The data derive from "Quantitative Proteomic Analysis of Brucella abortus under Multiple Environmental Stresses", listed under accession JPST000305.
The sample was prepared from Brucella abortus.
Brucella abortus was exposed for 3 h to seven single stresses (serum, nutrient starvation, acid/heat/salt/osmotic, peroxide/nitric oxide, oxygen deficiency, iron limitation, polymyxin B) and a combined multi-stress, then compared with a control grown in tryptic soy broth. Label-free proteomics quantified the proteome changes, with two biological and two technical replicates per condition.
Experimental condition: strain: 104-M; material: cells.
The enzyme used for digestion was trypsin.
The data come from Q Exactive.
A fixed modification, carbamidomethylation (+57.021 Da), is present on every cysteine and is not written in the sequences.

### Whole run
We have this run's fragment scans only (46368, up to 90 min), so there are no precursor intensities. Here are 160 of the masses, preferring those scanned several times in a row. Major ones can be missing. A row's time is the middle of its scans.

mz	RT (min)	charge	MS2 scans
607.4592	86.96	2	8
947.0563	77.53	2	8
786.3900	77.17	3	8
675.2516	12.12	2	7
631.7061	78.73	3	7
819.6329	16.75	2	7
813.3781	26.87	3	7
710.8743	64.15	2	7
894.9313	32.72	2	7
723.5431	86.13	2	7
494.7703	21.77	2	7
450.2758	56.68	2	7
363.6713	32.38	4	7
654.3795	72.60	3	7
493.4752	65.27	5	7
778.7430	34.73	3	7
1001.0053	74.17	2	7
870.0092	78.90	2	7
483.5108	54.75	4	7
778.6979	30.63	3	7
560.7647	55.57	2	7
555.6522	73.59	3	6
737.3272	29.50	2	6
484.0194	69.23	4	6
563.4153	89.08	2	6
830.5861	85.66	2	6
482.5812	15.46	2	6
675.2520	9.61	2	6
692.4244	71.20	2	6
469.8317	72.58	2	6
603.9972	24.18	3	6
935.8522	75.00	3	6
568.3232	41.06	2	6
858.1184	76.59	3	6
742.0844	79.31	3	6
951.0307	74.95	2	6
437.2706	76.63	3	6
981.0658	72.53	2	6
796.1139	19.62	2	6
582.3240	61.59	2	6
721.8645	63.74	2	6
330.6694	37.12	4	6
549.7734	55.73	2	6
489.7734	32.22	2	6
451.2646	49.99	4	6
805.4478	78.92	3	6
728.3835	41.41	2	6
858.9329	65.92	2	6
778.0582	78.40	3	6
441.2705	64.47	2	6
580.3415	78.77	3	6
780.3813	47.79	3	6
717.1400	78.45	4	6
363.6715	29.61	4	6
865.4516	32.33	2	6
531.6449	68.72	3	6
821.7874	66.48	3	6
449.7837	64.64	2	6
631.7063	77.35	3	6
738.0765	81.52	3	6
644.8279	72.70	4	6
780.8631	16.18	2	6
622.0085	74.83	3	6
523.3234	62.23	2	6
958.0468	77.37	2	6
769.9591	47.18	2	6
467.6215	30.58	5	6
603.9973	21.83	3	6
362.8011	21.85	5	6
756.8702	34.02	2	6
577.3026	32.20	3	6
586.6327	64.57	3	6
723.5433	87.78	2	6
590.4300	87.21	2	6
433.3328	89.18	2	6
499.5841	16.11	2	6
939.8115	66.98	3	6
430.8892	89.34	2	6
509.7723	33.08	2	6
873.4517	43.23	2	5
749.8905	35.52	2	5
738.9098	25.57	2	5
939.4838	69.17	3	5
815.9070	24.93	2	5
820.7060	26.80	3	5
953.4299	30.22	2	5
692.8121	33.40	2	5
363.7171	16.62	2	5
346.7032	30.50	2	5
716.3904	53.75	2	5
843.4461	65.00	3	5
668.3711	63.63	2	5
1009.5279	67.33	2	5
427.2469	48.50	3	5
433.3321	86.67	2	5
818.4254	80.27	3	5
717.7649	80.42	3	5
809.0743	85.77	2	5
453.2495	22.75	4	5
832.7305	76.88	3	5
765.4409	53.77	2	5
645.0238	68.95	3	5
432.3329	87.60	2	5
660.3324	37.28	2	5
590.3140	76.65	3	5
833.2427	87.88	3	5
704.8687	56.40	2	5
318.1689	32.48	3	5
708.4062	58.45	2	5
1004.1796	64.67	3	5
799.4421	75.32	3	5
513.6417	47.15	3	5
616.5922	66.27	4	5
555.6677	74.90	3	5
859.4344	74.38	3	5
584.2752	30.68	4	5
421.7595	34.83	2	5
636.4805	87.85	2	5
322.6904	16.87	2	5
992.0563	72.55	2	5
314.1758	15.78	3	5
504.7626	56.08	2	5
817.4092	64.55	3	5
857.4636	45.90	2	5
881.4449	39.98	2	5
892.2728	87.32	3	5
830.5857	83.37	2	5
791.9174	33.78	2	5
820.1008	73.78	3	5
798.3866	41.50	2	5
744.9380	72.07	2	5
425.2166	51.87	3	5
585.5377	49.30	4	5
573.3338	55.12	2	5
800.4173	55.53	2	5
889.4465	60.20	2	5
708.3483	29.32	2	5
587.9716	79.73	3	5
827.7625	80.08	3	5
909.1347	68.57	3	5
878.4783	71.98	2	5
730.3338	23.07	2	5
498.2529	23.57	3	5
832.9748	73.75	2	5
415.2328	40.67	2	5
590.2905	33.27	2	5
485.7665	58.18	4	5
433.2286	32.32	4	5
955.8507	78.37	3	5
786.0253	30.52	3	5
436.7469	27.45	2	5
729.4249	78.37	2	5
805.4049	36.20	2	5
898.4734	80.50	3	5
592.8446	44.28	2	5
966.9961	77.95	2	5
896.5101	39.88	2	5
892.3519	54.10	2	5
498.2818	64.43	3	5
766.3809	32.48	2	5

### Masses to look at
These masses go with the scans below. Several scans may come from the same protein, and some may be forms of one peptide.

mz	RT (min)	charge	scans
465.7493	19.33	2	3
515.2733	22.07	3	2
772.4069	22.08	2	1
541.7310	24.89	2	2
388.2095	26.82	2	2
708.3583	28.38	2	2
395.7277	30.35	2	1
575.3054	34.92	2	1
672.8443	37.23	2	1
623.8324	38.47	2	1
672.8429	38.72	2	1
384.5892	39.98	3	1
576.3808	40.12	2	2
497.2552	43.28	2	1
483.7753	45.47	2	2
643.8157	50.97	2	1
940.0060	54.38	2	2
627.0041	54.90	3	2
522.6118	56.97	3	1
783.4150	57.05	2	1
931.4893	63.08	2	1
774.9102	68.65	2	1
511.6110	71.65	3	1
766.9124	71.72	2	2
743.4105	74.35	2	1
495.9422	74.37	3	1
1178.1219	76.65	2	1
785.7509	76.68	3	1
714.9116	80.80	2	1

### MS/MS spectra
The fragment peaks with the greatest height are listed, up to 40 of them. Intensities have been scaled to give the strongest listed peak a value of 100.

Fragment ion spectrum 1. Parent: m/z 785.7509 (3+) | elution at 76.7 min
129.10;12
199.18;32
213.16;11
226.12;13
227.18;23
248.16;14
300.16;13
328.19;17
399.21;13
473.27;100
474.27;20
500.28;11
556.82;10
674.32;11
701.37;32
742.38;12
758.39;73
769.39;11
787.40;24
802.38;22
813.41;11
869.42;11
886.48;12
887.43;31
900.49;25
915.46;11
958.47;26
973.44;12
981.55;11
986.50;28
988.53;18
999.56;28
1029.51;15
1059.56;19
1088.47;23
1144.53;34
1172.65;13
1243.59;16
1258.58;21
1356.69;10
Rank 1: ILSMVDGAIVLVDAAEGPMPQTK 0.99
Protein: Large ribosomal subunit assembly factor BipA (bipA, Q578Z6)
Peaks accounted for: 473.27 = y(4); 758.39 = y(7); 1144.53 = y(11); 701.37 = y(6); 199.18 = a(2); 887.43 = y(8); 999.56 = b(10); 958.47 = y(9); 900.49 = b(9); 787.40 = b(8); 227.18 = b(2); 328.19 = int. LVD; 1243.59 = y(12); 1029.51 = y(10); 248.16 = y(2); 226.12 = int. PQ; 129.10 = y(1)-H2O; 769.39 = b(8)-H2O; 869.42 = y(8)-H2O; 213.16 = int. IV; 981.55 = b(10)-H2O; 1356.69 = y(13)
Probable second peptide in the scan: AGFKPGEDIALGLDCAATEFFK/3 at m/z 786.39, with 742.38 = y(6); 802.38 = b(8); 813.41 = y(7); 915.46 = b(9); 986.50 = b(10); 1088.47 = y(9); 1258.58 = y(11)

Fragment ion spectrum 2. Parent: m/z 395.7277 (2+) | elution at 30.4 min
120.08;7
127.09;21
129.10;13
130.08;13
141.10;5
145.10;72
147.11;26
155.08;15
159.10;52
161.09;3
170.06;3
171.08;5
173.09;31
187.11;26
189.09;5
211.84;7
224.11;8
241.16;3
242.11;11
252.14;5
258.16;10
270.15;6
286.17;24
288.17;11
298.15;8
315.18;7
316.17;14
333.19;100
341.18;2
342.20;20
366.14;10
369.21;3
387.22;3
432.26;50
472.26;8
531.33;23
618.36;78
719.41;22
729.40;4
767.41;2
Rank 1: ATSVVWK 0.99
Protein: Large ribosomal subunit assembly factor BipA (bipA, Q578Z6)
Peaks accounted for: 333.19 = y(2); 618.36 = y(5); 145.10 = a(2); 432.26 = y(3); 173.09 = b(2); 147.11 = y(1); 531.33 = y(4); 719.41 = y(6); 155.08 = b(2)-H2O; 316.17 = y(2)-NH3; 129.10 = y(1)-H2O; 130.08 = y(1)-NH3; 242.11 = b(3)-H2O; 472.26 = int. SVVW; 315.18 = y(2)-H2O; 189.09 = int. TS; 171.08 = int. TS-H2O; 387.22 = int. TSVV; 161.09 = int. TS-CO; 341.18 = b(4)-H2O

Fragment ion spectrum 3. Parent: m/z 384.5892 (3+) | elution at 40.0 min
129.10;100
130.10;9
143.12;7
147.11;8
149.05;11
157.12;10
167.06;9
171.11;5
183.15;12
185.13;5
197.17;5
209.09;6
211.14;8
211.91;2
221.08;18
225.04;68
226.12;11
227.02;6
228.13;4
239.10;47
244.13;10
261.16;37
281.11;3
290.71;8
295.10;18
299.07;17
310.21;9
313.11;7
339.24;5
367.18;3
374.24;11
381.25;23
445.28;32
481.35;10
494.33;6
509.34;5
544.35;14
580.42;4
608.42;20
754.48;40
Rank 1: VGLKPIVAINK 0.99
Protein: Large ribosomal subunit assembly factor BipA (bipA, Q578Z6)
Peaks accounted for: 129.10 = a(2); 754.48 = y(7); 261.16 = y(2); 445.28 = y(4); 381.25 = b(4)-NH3; 608.42 = b(6); 544.35 = y(5); 183.15 = int. PI-CO; 374.24 = y(3); 244.13 = y(2)-NH3; 310.21 = int. PIV; 147.11 = y(1); 211.14 = int. PI; 143.12 = int. GL-CO; 494.33 = int. PIVAI; 339.24 = int. LKP; 185.13 = int. AI; 171.11 = int. GL; 580.42 = a(6); 228.13 = int. IN

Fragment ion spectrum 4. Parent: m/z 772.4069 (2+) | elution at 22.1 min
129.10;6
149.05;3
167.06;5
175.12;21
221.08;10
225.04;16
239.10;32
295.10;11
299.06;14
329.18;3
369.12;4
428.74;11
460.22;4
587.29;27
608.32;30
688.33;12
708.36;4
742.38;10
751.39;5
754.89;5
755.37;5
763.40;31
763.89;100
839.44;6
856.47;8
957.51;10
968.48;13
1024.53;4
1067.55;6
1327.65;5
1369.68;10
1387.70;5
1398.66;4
Rank 1: KAEMVELRPSGGNR 0.90
Protein: Large ribosomal subunit assembly factor BipA (bipA, Q578Z6)
Peaks accounted for: 763.89 = parent-NH3++; 763.40 = parent-H2O++; 608.32 = y(11)++; 587.29 = y(6); 175.12 = y(1); 968.48 = y(9)-NH3; 688.33 = b(6); 428.74 = y(8)++; 957.51 = b(8); 1369.68 = b(13); 856.47 = y(8); 1067.55 = y(10)-NH3; 839.44 = y(8)-NH3; 1327.65 = y(12)-NH3; 708.36 = y(13)++; 460.22 = b(4); 1398.66 = y(13)-NH3; 329.18 = b(3)

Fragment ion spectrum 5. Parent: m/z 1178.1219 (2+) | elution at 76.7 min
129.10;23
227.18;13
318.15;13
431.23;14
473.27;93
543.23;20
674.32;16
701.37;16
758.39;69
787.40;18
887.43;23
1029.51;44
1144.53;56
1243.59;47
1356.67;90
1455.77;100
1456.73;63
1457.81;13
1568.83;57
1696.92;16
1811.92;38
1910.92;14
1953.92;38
Same neutral mass as scan 1, at another charge and at about the same time. Shared peaks include that scan's y(4), y(6), y(7), y(8), y(10), y(11), y(12) and y(13).
Rank 1: ILSMVDGAIVLVDAAEGPMPQTK 0.99
Protein: Large ribosomal subunit assembly factor BipA (bipA, Q578Z6)
Peaks accounted for: 1455.77 = y(14); 473.27 = y(4); 1356.67 = y(13); 758.39 = y(7); 1568.83 = y(15); 1144.53 = y(11); 1243.59 = y(12); 1029.51 = y(10); 1811.92 = y(18); 887.43 = y(8); 129.10 = y(1)-H2O; 787.40 = b(8); 701.37 = y(6); 1696.92 = y(17); 431.23 = int. LSMV; 318.15 = int. SMV; 227.18 = b(2)

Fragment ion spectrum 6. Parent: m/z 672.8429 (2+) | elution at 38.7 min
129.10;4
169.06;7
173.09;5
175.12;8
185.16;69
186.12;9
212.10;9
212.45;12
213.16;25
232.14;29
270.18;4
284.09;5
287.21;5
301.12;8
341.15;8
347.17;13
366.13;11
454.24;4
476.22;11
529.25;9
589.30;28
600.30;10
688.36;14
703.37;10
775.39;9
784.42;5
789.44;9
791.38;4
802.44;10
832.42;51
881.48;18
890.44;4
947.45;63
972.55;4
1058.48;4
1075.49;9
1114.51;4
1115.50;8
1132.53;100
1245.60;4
Rank 1: VLGQDGSVLEN(deam)GR 0.99
Protein: Large ribosomal subunit assembly factor BipA (bipA, Q578Z6)
Peaks accounted for: 1132.53 = y(11); 185.16 = a(2); 947.45 = y(9); 832.42 = y(8); 232.14 = y(2); 589.30 = y(5); 213.16 = b(2); 688.36 = y(6); 347.17 = y(3); 529.25 = y(10)-H2O++; 775.39 = y(7); 1075.49 = y(10); 1115.50 = y(11)-NH3; 301.12 = int. GQD; 175.12 = y(1); 1114.51 = y(11)-H2O; 1245.60 = y(12); 270.18 = b(3); 1058.48 = y(10)-NH3

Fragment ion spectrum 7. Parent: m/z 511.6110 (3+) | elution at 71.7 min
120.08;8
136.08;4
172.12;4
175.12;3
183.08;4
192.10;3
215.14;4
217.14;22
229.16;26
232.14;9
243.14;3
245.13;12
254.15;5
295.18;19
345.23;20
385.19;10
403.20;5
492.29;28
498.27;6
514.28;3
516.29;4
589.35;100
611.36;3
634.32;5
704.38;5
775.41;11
Rank 1: MIGTILEADPFLGR 0.99
Protein: Large ribosomal subunit assembly factor BipA (bipA, Q578Z6)
Peaks accounted for: 589.35 = y(5); 492.29 = y(4); 217.14 = a(2); 345.23 = y(3); 295.18 = y(5)++; 245.13 = b(2); 775.41 = y(7); 385.19 = b(4)-H2O; 232.14 = y(2); 120.08 = imm F; 498.27 = b(5)-H2O; 704.38 = y(6); 403.20 = b(4); 215.14 = int. TI; 516.29 = b(5); 243.14 = int. LE; 175.12 = y(1); 611.36 = b(6)-H2O

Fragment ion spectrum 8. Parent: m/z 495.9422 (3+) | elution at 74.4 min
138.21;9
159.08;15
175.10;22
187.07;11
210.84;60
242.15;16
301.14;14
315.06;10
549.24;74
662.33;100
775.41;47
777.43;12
Rank 1: GELQLAVLIENMR 0.90
Protein: Large ribosomal subunit assembly factor BipA (bipA, Q578Z6)
Peaks accounted for: 662.33 = y(5); 549.24 = y(4); 775.41 = y(6); 242.15 = int. LQ; 159.08 = a(2); 187.07 = b(2)

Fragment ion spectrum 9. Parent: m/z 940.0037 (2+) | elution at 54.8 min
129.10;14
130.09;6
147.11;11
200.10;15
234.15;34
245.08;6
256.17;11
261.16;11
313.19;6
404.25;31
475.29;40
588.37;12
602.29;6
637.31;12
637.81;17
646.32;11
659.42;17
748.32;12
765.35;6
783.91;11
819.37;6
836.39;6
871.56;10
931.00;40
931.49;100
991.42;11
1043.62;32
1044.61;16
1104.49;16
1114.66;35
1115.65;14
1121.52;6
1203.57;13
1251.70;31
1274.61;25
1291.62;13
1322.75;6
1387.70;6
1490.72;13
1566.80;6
Rank 1: QAIDEAHAGDIVAIAGLSK 0.99
Protein: Large ribosomal subunit assembly factor BipA (bipA, Q578Z6)
Peaks accounted for: 931.49 = parent-NH3++; 475.29 = y(5); 931.00 = parent-H2O++; 1114.66 = y(12); 234.15 = y(2); 1043.62 = y(11); 1251.70 = y(13); 404.25 = y(4); 1274.61 = b(13)-NH3; 659.42 = y(7); 637.81 = b(13)-NH3++; 1104.49 = b(11)-NH3; 200.10 = b(2); 129.10 = y(1)-H2O; 1203.57 = b(12)-NH3; 1291.62 = b(13); 588.37 = y(6); 637.31 = b(13)-H2O++; 748.32 = b(7)-NH3; 783.91 = y(16)++; 147.11 = y(1); 256.17 = int. AIA; 991.42 = b(10)-NH3; 646.32 = b(13)++; 871.56 = y(9); 130.09 = y(1)-NH3; 1121.52 = b(11); 1387.70 = b(14)-NH3; 1322.75 = y(14); 313.19 = b(3); 245.08 = int. DE; 1566.80 = y(16); 602.29 = b(12)-NH3++; 836.39 = b(8); 819.37 = b(8)-NH3; 765.35 = b(7)

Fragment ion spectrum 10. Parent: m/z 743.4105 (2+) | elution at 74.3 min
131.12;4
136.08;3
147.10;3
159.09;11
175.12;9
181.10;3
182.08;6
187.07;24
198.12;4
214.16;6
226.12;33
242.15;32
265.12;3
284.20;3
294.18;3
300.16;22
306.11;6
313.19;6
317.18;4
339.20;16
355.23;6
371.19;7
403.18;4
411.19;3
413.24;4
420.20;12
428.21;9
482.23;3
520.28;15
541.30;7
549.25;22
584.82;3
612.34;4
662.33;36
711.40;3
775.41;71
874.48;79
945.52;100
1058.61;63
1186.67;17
The same neutral mass as scan 8, at another charge and at about the same time. Shared peaks include that scan's b(2), y(4), y(5) and y(6).
Rank 1: GELQLAVLIENMR 0.99
Protein: Large ribosomal subunit assembly factor BipA (bipA, Q578Z6)
Peaks accounted for: 945.52 = y(8); 874.48 = y(7); 775.41 = y(6); 1058.61 = y(9); 662.33 = y(5); 242.15 = int. LQ; 187.07 = b(2); 300.16 = b(3); 549.25 = y(4); 1186.67 = y(10); 420.20 = y(3); 428.21 = b(4); 175.12 = y(1); 371.19 = int. ELQ; 541.30 = b(5); 313.19 = int. QLA; 355.23 = int. LQL; 214.16 = int. LQ-CO; 403.18 = y(3)-NH3; 612.34 = b(6); 284.20 = int. LAV; 584.82 = y(10)-H2O++; 411.19 = b(4)-NH3

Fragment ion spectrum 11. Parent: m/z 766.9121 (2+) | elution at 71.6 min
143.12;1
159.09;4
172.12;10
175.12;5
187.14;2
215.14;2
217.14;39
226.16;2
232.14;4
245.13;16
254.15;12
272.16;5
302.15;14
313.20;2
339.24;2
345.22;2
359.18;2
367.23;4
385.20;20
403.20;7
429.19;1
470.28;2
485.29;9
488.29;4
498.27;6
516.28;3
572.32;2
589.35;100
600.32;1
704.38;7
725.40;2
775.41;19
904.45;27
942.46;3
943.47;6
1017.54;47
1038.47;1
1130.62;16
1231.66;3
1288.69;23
Same neutral mass as scan 7, at another charge and at about the same time. Shared peaks include that scan's b(4), b(5), y(1), y(2), y(3), y(5), y(6) and y(7).
Rank 1: MIGTILEADPFLGR 0.99
Protein: Large ribosomal subunit assembly factor BipA (bipA, Q578Z6)
Peaks accounted for: 589.35 = y(5); 1017.54 = y(9); 217.14 = a(2); 904.45 = y(8); 1288.69 = y(12); 775.41 = y(7); 1130.62 = y(10); 245.13 = b(2); 302.15 = b(3); 254.15 = int. IGT-H2O; 403.20 = b(4); 704.38 = y(6); 498.27 = b(5)-H2O; 272.16 = int. IGT; 175.12 = y(1); 232.14 = y(2); 488.29 = a(5); 516.28 = b(5); 215.14 = int. TI; 572.32 = y(5)-NH3; 345.22 = y(3); 187.14 = int. TI-CO

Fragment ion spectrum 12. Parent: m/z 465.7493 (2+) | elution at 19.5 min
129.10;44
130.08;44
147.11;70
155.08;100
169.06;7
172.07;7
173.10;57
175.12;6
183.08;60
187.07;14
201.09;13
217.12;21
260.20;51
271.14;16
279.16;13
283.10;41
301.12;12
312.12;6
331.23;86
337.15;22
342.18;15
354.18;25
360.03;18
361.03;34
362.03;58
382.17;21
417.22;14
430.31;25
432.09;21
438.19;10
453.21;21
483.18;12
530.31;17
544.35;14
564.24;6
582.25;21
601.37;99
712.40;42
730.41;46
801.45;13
Rank 1: EAEGNVALK 0.99
Protein: Large ribosomal subunit assembly factor BipA (bipA, Q578Z6)
Peaks accounted for: 601.37 = y(6); 331.23 = y(3); 147.11 = y(1); 183.08 = b(2)-H2O; 260.20 = y(2); 730.41 = y(7); 129.10 = y(1)-H2O; 712.40 = y(7)-H2O; 283.10 = int. EGN-H2O; 430.31 = y(4); 582.25 = b(6)-H2O; 271.14 = int. GNV; 342.18 = int. GNVA; 544.35 = y(5); 187.07 = int. EG; 201.09 = b(2); 801.45 = y(8); 301.12 = int. EGN; 483.18 = b(5)-H2O; 169.06 = int. EG-H2O; 172.07 = int. GN; 312.12 = b(3)-H2O

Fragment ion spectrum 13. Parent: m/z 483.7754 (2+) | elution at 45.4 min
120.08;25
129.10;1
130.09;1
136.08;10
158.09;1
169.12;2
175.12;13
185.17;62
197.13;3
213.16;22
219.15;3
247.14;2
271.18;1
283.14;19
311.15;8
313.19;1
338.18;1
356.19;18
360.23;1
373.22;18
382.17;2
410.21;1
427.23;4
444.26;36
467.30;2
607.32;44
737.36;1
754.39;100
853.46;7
Rank 1: LVFYAPTR 0.99
Protein: Large ribosomal subunit assembly factor BipA (bipA, Q578Z6)
Peaks accounted for: 754.39 = y(6); 185.17 = a(2); 607.32 = y(5); 444.26 = y(4); 120.08 = imm F; 213.16 = b(2); 373.22 = y(3); 356.19 = y(3)-NH3; 175.12 = y(1); 136.08 = imm Y; 853.46 = y(7); 427.23 = y(7)++; 219.15 = int. VF-CO; 247.14 = int. VF; 382.17 = int. FYA; 360.23 = b(3); 158.09 = y(1)-NH3; 410.21 = int. VFY; 737.36 = y(6)-NH3

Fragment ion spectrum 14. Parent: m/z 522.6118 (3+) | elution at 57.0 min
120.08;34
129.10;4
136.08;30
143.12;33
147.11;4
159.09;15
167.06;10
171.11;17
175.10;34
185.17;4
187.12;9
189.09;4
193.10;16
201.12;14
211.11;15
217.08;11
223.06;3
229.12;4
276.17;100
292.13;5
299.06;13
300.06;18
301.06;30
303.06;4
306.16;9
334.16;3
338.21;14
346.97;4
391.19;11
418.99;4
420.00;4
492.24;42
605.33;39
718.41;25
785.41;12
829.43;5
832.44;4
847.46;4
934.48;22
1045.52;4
Rank 1: GLIGYQSELLTDTR 0.99
Protein: Large ribosomal subunit assembly factor BipA (bipA, Q578Z6)
Peaks accounted for: 276.17 = y(2); 492.24 = y(4); 605.33 = y(5); 143.12 = a(2); 136.08 = imm Y; 718.41 = y(6); 934.48 = y(8); 171.11 = b(2); 391.19 = y(3); 217.08 = int. SE; 292.13 = int. YQ; 1045.52 = y(9)-NH3; 189.09 = int. SE-CO; 847.46 = y(7)

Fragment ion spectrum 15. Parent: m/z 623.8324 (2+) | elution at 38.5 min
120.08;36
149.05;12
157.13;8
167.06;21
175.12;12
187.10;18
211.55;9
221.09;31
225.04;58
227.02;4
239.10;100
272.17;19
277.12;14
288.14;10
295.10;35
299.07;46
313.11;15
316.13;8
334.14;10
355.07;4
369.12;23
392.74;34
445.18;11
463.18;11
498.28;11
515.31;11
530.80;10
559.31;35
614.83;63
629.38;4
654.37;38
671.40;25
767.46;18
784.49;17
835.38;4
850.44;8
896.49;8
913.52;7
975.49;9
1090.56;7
Rank 1: EGFELGVSRPR 0.99
Protein: Large ribosomal subunit assembly factor BipA (bipA, Q578Z6)
Peaks accounted for: 614.83 = parent-H2O++; 654.37 = y(6)-NH3; 120.08 = imm F; 559.31 = y(10)++; 392.74 = y(7)++; 671.40 = y(6); 272.17 = y(2); 767.46 = y(7)-NH3; 784.49 = y(7); 277.12 = int. FE; 175.12 = y(1); 515.31 = y(4); 445.18 = b(4)-H2O; 463.18 = b(4); 498.28 = y(4)-NH3; 334.14 = b(3); 530.80 = y(9)++; 975.49 = b(9); 896.49 = y(8)-NH3; 316.13 = b(3)-H2O; 913.52 = y(8)

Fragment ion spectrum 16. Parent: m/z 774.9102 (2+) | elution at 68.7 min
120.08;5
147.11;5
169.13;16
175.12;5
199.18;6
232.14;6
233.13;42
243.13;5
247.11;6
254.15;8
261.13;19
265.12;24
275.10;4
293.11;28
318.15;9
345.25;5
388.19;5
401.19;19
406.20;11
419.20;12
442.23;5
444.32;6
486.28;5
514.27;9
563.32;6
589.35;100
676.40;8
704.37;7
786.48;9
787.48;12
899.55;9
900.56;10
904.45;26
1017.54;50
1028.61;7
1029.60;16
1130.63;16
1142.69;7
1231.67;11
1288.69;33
Compared with scan 7, the neutral mass is about 15.99 Da heavier. The peaks in common include that scan's y(1), y(2), y(5) and y(6). Moved by the same mass: scan 7's b(2) to 261.13, b(4) to 419.20.
Rank 1: M(ox)IGTILEADPFLGR 0.99
Protein: Large ribosomal subunit assembly factor BipA (bipA, Q578Z6)
Peaks accounted for: 589.35 = y(5); 1017.54 = y(9); 233.13 = a(2); 1288.69 = y(12); 904.45 = y(8); 261.13 = b(2); 401.19 = b(4)-H2O; 1130.63 = y(10); 419.20 = b(4); 1231.67 = y(11); 514.27 = b(5)-H2O; 318.15 = b(3); 254.15 = b(3)-CH4SO; 704.37 = y(6); 232.14 = y(2); 243.13 = int. LE; 175.12 = y(1); 120.08 = imm F
Probable second peptide in the scan: EYLIELGDAVVVVK/2 at m/z 773.94, with 147.11 = y(1); 293.11 = b(2); 345.25 = y(3); 406.20 = b(3); 444.32 = y(4); 786.48 = y(8); 899.55 = y(9); 1028.61 = y(10)

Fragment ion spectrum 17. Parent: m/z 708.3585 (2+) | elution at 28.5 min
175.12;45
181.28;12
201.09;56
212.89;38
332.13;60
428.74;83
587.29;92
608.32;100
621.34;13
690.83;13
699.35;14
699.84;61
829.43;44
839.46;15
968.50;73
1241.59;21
Compared with scan 4, this peptide measures about 128.10 Da lighter. Shared peaks include that scan's y(1), y(6), y(8)++ and y(11)++. Moved by the same mass: that scan's b(3) to 201.09 (b(2) here), b(4) to 332.13 (b(3) here), b(8) to 829.43 (b(7) here).
Rank 1: AEMVELRPSGGNR 0.90
Protein: Large ribosomal subunit assembly factor BipA (bipA, Q578Z6)
Peaks accounted for: 608.32 = y(11)++; 587.29 = y(6); 428.74 = y(8)++; 968.50 = y(9)-NH3; 699.84 = parent-NH3++; 332.13 = b(3); 201.09 = b(2); 175.12 = y(1); 829.43 = b(7); 699.35 = parent-H2O++

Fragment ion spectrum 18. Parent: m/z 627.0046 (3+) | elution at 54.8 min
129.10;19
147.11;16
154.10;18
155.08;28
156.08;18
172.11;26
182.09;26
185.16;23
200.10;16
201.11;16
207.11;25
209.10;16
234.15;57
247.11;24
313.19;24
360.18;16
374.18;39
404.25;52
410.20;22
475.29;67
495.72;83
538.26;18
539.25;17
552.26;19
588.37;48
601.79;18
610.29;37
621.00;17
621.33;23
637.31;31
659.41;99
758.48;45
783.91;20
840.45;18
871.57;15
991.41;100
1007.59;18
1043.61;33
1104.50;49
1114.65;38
Same neutral mass as scan 9, in a different charge state and at about the same time. Shared peaks include scan 9's y(4), y(5), y(6), y(7), y(9), y(11), y(12) and y(16)++.
Rank 1: QAIDEAHAGDIVAIAGLSK 0.99
Protein: Large ribosomal subunit assembly factor BipA (bipA, Q578Z6)
Peaks accounted for: 991.41 = b(10)-NH3; 659.41 = y(7); 495.72 = b(10)-H2O++; 475.29 = y(5); 234.15 = y(2); 404.25 = y(4); 1104.50 = b(11)-NH3; 588.37 = y(6); 758.48 = y(8); 374.18 = b(7)-H2O++; 1114.65 = y(12); 610.29 = b(6)-H2O; 1043.61 = y(11); 637.31 = b(13)-H2O++; 172.11 = a(2); 182.09 = b(2)-H2O; 313.19 = b(3); 621.33 = parent-NH3+++; 410.20 = b(4)-H2O; 783.91 = y(16)++; 552.26 = b(11)-H2O++; 840.45 = y(17)++; 601.79 = b(12)-H2O++; 621.00 = parent-H2O+++; 539.25 = b(5)-H2O; 200.10 = b(2); 147.11 = y(1); 209.10 = int. AH; 871.57 = y(9)

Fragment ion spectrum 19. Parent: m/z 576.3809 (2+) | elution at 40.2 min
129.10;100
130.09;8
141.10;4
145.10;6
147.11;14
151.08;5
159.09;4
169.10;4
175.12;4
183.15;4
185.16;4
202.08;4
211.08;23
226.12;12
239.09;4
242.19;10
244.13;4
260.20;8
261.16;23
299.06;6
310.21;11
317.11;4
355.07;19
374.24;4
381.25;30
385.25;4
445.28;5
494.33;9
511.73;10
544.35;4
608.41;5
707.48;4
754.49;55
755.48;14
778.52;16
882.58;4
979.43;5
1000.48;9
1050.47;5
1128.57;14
Same neutral mass as scan 3, in a different charge state and at about the same time. Shared peaks include scan 3's b(6), y(1), y(2), y(3), y(4), y(5) and y(7).
Rank 1: VGLKPIVAINK 0.99
Protein: Large ribosomal subunit assembly factor BipA (bipA, Q578Z6)
Peaks accounted for: 129.10 = a(2); 754.49 = y(7); 381.25 = b(4)-NH3; 261.16 = y(2); 778.52 = b(8); 147.11 = y(1); 310.21 = int. PIV; 242.19 = a(3); 494.33 = int. PIVAI; 445.28 = y(4); 608.41 = b(6); 707.48 = b(7); 882.58 = y(8); 244.13 = y(2)-NH3; 544.35 = y(5); 374.24 = y(3)

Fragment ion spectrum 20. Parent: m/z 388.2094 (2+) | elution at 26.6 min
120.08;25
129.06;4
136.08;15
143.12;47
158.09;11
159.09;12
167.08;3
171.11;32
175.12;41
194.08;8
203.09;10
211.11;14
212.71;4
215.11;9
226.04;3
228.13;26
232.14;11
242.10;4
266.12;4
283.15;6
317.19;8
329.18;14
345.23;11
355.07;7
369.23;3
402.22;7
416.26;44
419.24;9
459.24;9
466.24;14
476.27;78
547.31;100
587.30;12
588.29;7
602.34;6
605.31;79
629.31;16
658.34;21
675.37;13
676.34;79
Rank 1: VAEGPFR 0.99
Protein: Large ribosomal subunit assembly factor BipA (bipA, Q578Z6)
Peaks accounted for: 605.31 = y(5); 676.34 = y(6); 476.27 = y(4); 143.12 = a(2); 175.12 = y(1); 171.11 = b(2); 120.08 = imm F; 658.34 = y(6)-H2O; 587.30 = y(5)-H2O; 158.09 = y(1)-NH3; 419.24 = y(3); 459.24 = y(4)-NH3; 402.22 = y(3)-NH3
Probable second peptide in the scan: VQMAIGR/2 at m/z 387.72, with 232.14 = y(2); 345.23 = y(3); 416.26 = y(4); 547.31 = y(5); 675.37 = y(6)

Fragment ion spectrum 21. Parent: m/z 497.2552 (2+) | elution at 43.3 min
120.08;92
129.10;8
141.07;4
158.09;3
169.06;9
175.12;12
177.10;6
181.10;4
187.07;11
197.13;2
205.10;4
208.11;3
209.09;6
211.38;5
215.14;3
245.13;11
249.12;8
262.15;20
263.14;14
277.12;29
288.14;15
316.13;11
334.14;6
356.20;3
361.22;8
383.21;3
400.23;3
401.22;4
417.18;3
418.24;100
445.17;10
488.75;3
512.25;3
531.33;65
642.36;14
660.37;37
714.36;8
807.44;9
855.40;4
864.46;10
Relative to scan 15, this peptide measures about 253.15 Da lighter. Recurring here: scan 15's b(3) and y(1). Shifted by that mass: that scan's y(4) to 262.15 (y(2) here), y(6) to 418.24 (y(4) here), y(7) to 531.33 (y(5) here), y(8) to 660.37 (y(6) here).
Rank 1: EGFELGVSR 0.99
Protein: Large ribosomal subunit assembly factor BipA (bipA, Q578Z6)
Peaks accounted for: 418.24 = y(4); 120.08 = imm F; 531.33 = y(5); 660.37 = y(6); 277.12 = int. FE; 262.15 = y(2); 642.36 = y(6)-H2O; 175.12 = y(1); 316.13 = b(3)-H2O; 187.07 = b(2); 245.13 = y(2)-NH3; 445.17 = b(4)-H2O; 864.46 = y(8); 169.06 = b(2)-H2O; 807.44 = y(7); 249.12 = int. FE-CO; 361.22 = y(3); 334.14 = b(3); 177.10 = int. GF-CO; 401.22 = y(4)-NH3; 205.10 = int. GF; 400.23 = y(4)-H2O; 158.09 = y(1)-NH3

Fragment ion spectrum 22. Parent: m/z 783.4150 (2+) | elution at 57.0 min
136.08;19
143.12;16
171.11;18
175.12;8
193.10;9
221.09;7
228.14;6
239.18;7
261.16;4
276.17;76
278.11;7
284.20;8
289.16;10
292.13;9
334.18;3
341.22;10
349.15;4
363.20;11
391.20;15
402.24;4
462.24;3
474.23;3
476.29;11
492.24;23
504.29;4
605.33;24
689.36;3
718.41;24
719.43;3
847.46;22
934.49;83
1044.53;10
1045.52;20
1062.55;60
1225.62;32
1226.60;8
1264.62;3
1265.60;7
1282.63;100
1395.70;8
The same neutral mass as scan 14, in a different charge state and at about the same time. Shared peaks include scan 14's b(2), y(2), y(3), y(4), y(5), y(6), y(7) and y(8).
Rank 1: GLIGYQSELLTDTR 0.99
Protein: Large ribosomal subunit assembly factor BipA (bipA, Q578Z6)
Peaks accounted for: 1282.63 = y(11); 934.49 = y(8); 276.17 = y(2); 1062.55 = y(9); 1225.62 = y(10); 605.33 = y(5); 718.41 = y(6); 492.24 = y(4); 847.46 = y(7); 1045.52 = y(9)-NH3; 136.08 = imm Y; 171.11 = b(2); 143.12 = a(2); 391.20 = y(3); 476.29 = a(5); 1044.53 = y(9)-H2O; 341.22 = b(4); 292.13 = int. YQ; 193.10 = int. GY-CO; 284.20 = b(3); 1395.70 = y(12); 175.12 = y(1); 221.09 = int. GY; 1265.60 = y(11)-NH3; 349.15 = int. GYQ; 504.29 = b(5); 462.24 = int. IGYQ; 689.36 = y(12)-H2O++; 334.18 = int. IGY; 474.23 = y(4)-H2O; 1264.62 = y(11)-H2O

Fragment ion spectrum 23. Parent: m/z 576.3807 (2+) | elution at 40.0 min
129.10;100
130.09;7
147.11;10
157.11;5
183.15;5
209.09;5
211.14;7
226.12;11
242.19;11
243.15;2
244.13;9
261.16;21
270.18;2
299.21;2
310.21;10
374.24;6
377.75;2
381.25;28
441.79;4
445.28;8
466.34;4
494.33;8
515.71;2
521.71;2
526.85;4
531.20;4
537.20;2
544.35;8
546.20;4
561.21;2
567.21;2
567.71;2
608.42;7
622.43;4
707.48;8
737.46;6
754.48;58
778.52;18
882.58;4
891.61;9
The same precursor as scan 19 and at about the same time. Shared peaks include scan 19's b(8), y(1), y(2), y(3), y(4), y(5), y(7) and y(8).
Rank 1: VGLKPIVAINK 0.99
Protein: Large ribosomal subunit assembly factor BipA (bipA, Q578Z6)
Peaks accounted for: 129.10 = a(2); 754.48 = y(7); 381.25 = b(4)-NH3; 261.16 = y(2); 778.52 = b(8); 242.19 = a(3); 147.11 = y(1); 310.21 = int. PIV; 891.61 = b(9); 244.13 = y(2)-NH3; 494.33 = int. PIVAI; 707.48 = b(7); 544.35 = y(5); 445.28 = y(4); 608.42 = b(6); 211.14 = int. PI; 374.24 = y(3); 737.46 = y(7)-NH3; 183.15 = int. PI-CO; 882.58 = y(8); 526.85 = y(10)++; 441.79 = y(8)++; 270.18 = b(3); 377.75 = y(7)++; 299.21 = int. GLK; 243.15 = y(2)-H2O

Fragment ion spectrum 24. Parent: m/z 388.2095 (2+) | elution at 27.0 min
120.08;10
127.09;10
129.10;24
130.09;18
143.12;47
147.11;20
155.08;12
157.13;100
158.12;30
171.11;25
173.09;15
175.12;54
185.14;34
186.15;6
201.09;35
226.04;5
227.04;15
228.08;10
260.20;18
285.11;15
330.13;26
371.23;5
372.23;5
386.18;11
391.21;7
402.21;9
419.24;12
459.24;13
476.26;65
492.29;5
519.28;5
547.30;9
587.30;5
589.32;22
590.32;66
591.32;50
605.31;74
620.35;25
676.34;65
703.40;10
The same precursor as scan 20 and at about the same time. The peaks in common include that scan's b(2), y(1), y(3), y(4), y(5) and y(6).
Rank 1: VAEGPFR 0.99
Protein: Large ribosomal subunit assembly factor BipA (bipA, Q578Z6)
Peaks accounted for: 605.31 = y(5); 676.34 = y(6); 476.26 = y(4); 175.12 = y(1); 143.12 = a(2); 171.11 = b(2); 459.24 = y(4)-NH3; 419.24 = y(3); 120.08 = imm F; 402.21 = y(3)-NH3; 587.30 = y(5)-H2O

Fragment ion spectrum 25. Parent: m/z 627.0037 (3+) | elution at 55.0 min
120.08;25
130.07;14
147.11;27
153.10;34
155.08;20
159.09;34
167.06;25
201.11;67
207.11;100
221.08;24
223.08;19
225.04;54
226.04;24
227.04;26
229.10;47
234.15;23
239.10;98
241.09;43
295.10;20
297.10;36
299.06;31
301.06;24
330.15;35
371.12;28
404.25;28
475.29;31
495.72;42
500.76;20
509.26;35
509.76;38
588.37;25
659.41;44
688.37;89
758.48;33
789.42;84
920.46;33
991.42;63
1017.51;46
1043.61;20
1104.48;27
Same precursor as scan 18 and at about the same time. The peaks in common include scan 18's y(1), y(2), y(4), y(5), y(6), y(7), y(8) and y(11).
Rank 1: QAIDEAHAGDIVAIAGLSK 0.90
Protein: Large ribosomal subunit assembly factor BipA (bipA, Q578Z6)
Peaks accounted for: 991.42 = b(10)-NH3; 659.41 = y(7); 495.72 = b(10)-H2O++; 758.48 = y(8); 475.29 = y(5); 404.25 = y(4); 147.11 = y(1); 588.37 = y(6); 234.15 = y(2); 1043.61 = y(11)

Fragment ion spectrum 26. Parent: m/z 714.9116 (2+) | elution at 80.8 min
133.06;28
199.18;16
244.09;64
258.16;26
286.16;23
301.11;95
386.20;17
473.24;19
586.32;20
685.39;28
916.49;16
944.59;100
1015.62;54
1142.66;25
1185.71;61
Rank 1: DQGLAPLFDLVLK 0.90
Protein: Large ribosomal subunit assembly factor BipA (bipA, Q578Z6)
Peaks accounted for: 944.59 = y(8); 301.11 = b(3); 244.09 = b(2); 1185.71 = y(11); 1015.62 = y(9); 685.39 = int. PLFDLV; 586.32 = int. PLFDL; 473.24 = int. PLFD

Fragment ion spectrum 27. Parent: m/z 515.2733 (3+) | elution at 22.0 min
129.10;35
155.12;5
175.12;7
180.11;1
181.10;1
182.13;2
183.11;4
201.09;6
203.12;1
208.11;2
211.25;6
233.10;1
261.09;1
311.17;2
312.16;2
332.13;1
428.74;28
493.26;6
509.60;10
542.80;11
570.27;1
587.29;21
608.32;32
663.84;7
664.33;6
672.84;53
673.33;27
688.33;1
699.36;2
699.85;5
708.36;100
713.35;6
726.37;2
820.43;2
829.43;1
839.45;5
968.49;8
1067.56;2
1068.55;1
Same neutral mass as scan 4, in a different charge state and at about the same time. The peaks in common include that scan's b(6), y(1), y(6), y(8)++, y(11)++ and y(13)++.
Rank 1: KAEMVELRPSGGNR 0.99
Protein: Large ribosomal subunit assembly factor BipA (bipA, Q578Z6)
Peaks accounted for: 708.36 = y(13)++; 672.84 = y(12)++; 608.32 = y(11)++; 428.74 = y(8)++; 587.29 = y(6); 542.80 = y(10)++; 509.60 = parent-NH3+++; 968.49 = y(9)-NH3; 663.84 = y(12)-H2O++; 175.12 = y(1); 493.26 = y(9)++; 664.33 = y(12)-NH3++; 201.09 = int. AE; 839.45 = y(8)-NH3; 699.85 = y(13)-NH3++; 183.11 = b(2)-NH3; 726.37 = y(7)-NH3; 1067.56 = y(10)-NH3; 182.13 = b(2)-H2O; 312.16 = b(3)-NH3; 699.36 = y(13)-H2O++; 311.17 = b(3)-H2O; 688.33 = b(6); 570.27 = y(6)-NH3; 332.13 = int. AEM

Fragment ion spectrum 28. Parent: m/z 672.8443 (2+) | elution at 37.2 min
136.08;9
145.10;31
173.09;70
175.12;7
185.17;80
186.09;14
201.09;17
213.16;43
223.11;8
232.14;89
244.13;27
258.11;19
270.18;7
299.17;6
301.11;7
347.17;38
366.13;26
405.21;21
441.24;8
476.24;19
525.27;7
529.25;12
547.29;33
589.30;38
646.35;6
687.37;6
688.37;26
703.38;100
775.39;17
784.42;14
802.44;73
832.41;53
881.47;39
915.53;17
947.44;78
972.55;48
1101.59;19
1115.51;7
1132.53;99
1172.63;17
Same precursor as scan 6. The peaks in common include that scan's y(2), y(3), y(5), y(6), y(7), y(8), y(9) and y(11).
Rank 1: VLGQDGSVLEN(deam)GR 0.99
Protein: Large ribosomal subunit assembly factor BipA (bipA, Q578Z6)
Peaks accounted for: 1132.53 = y(11); 232.14 = y(2); 185.17 = a(2); 947.44 = y(9); 832.41 = y(8); 213.16 = b(2); 589.30 = y(5); 347.17 = y(3); 244.13 = int. GSV; 688.37 = y(6); 775.39 = y(7); 186.09 = int. GQ; 529.25 = y(10)-H2O++; 175.12 = y(1); 301.11 = int. GQD; 270.18 = b(3); 1115.51 = y(11)-NH3; 299.17 = int. LGQ

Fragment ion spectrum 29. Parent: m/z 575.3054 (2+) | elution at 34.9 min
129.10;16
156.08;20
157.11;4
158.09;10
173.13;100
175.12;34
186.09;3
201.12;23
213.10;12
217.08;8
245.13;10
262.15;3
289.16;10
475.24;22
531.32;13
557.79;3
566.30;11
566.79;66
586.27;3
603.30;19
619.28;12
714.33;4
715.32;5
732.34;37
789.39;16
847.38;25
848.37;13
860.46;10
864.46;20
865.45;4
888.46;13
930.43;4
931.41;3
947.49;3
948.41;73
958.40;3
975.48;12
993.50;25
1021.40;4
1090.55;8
Relative to scan 21, the neutral mass is about 156.10 Da heavier. Recurring here: that scan's y(1), y(2), y(5) and y(8).
Rank 1: REGFELGVSR 0.99
Protein: Large ribosomal subunit assembly factor BipA (bipA, Q578Z6)
Peaks accounted for: 566.79 = parent-NH3++; 175.12 = y(1); 993.50 = y(9); 864.46 = y(8); 789.39 = b(7); 888.46 = b(8); 531.32 = y(5); 975.48 = b(9); 619.28 = b(5); 566.30 = parent-H2O++; 860.46 = a(8); 158.09 = y(1)-NH3; 245.13 = y(2)-NH3; 157.11 = y(1)-H2O; 947.49 = a(9); 262.15 = y(2)

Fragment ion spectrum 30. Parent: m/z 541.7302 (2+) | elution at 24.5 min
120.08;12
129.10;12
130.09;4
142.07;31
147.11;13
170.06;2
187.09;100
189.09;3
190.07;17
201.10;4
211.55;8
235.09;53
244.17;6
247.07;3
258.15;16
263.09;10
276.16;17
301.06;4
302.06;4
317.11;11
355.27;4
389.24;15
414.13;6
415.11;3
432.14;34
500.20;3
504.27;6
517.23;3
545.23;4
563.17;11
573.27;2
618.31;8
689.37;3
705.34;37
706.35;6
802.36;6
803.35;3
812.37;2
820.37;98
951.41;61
Rank 1: MMDSNDIEK 0.99
Protein: Large ribosomal subunit assembly factor BipA (bipA, Q578Z6)
Peaks accounted for: 820.37 = y(7); 951.41 = y(8); 235.09 = a(2); 705.34 = y(6); 432.14 = int. DSND; 276.16 = y(2); 258.15 = y(2)-H2O; 389.24 = y(3); 147.11 = y(1); 129.10 = y(1)-H2O; 317.11 = int. DSN; 263.09 = b(2); 618.31 = y(5); 802.36 = y(7)-H2O; 504.27 = y(4); 130.09 = y(1)-NH3; 247.07 = int. MD; 803.35 = y(7)-NH3

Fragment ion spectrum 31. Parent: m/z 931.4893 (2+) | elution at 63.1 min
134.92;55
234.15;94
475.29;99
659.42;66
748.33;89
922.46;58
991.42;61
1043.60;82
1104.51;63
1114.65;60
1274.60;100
Against scan 25, this peptide measures about 17.03 Da lighter. Recurring here: that scan's y(2), y(5), y(7) and y(11).
Rank 1: (pyro)-QAIDEAHAGDIVAIAGLSK 0.90
Protein: Large ribosomal subunit assembly factor BipA (bipA, Q578Z6)
Peaks accounted for: 1274.60 = b(13); 475.29 = y(5); 234.15 = y(2); 748.33 = b(7); 1043.60 = y(11); 659.42 = y(7); 1104.51 = b(11); 991.42 = b(10); 1114.65 = y(12); 922.46 = parent-H2O++

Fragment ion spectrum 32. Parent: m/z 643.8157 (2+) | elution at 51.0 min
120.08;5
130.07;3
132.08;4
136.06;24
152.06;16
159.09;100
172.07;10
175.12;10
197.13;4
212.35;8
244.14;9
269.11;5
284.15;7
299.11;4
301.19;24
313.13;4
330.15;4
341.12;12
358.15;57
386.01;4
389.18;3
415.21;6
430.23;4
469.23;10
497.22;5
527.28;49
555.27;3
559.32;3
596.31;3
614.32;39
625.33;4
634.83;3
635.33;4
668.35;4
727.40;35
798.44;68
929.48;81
Rank 1: NGWMALSPEGPK 0.99
Protein: Large ribosomal subunit assembly factor BipA (bipA, Q578Z6)
Peaks accounted for: 159.09 = imm W; 929.48 = y(9); 798.44 = y(8); 358.15 = b(3); 527.28 = y(5); 614.32 = y(6); 727.40 = y(7); 301.19 = y(3); 341.12 = b(3)-NH3; 172.07 = b(2); 430.23 = y(4); 330.15 = a(3); 596.31 = y(6)-H2O

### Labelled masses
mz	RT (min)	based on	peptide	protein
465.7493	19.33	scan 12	EAEGNVALK	bipA
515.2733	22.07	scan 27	KAEMVELRPSGGNR	bipA
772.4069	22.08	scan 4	KAEMVELRPSGGNR	bipA
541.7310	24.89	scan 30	MMDSNDIEK	bipA
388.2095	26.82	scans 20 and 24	VAEGPFR	bipA
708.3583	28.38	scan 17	AEMVELRPSGGNR	bipA
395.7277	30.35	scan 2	ATSVVWK	bipA
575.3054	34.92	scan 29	REGFELGVSR	bipA
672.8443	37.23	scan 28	VLGQDGSVLEN(deam)GR	bipA
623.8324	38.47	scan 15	EGFELGVSRPR	bipA
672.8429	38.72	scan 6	VLGQDGSVLEN(deam)GR	bipA
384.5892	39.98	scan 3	VGLKPIVAINK	bipA
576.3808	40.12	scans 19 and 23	VGLKPIVAINK	bipA
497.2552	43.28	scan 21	EGFELGVSR	bipA
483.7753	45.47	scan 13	LVFYAPTR	bipA
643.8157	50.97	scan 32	NGWMALSPEGPK	bipA
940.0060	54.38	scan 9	QAIDEAHAGDIVAIAGLSK	bipA
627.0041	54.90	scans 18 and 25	QAIDEAHAGDIVAIAGLSK	bipA
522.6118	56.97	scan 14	GLIGYQSELLTDTR	bipA
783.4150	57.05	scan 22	GLIGYQSELLTDTR	bipA
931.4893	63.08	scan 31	(pyro)-QAIDEAHAGDIVAIAGLSK	bipA
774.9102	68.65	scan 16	M(ox)IGTILEADPFLGR	bipA
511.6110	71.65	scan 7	MIGTILEADPFLGR	bipA
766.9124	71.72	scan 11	MIGTILEADPFLGR	bipA
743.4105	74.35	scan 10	GELQLAVLIENMR	bipA
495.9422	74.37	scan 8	GELQLAVLIENMR	bipA
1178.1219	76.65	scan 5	ILSMVDGAIVLVDAAEGPMPQTK	bipA
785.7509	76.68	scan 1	ILSMVDGAIVLVDAAEGPMPQTK	bipA
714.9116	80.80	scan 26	DQGLAPLFDLVLK	bipA

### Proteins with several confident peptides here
- Scans 1, 2, 3, 4, 5, 6, 7, 8, 9, 10, 11, 12, 13, 14, 15, 16, 17, 18, 19, 20, 21, 22, 23, 24, 25, 26, 27, 28, 29, 30, 31 and 32: 19 peptides of Large ribosomal subunit assembly factor BipA (bipA, Q578Z6). These scans cover residues 40-48, 58-64, 86-108, 117-127, 167-191, 198-218, 237-249, 262-280, 337-345, 361-385, 423-436 and 439-460 of its 608 residues.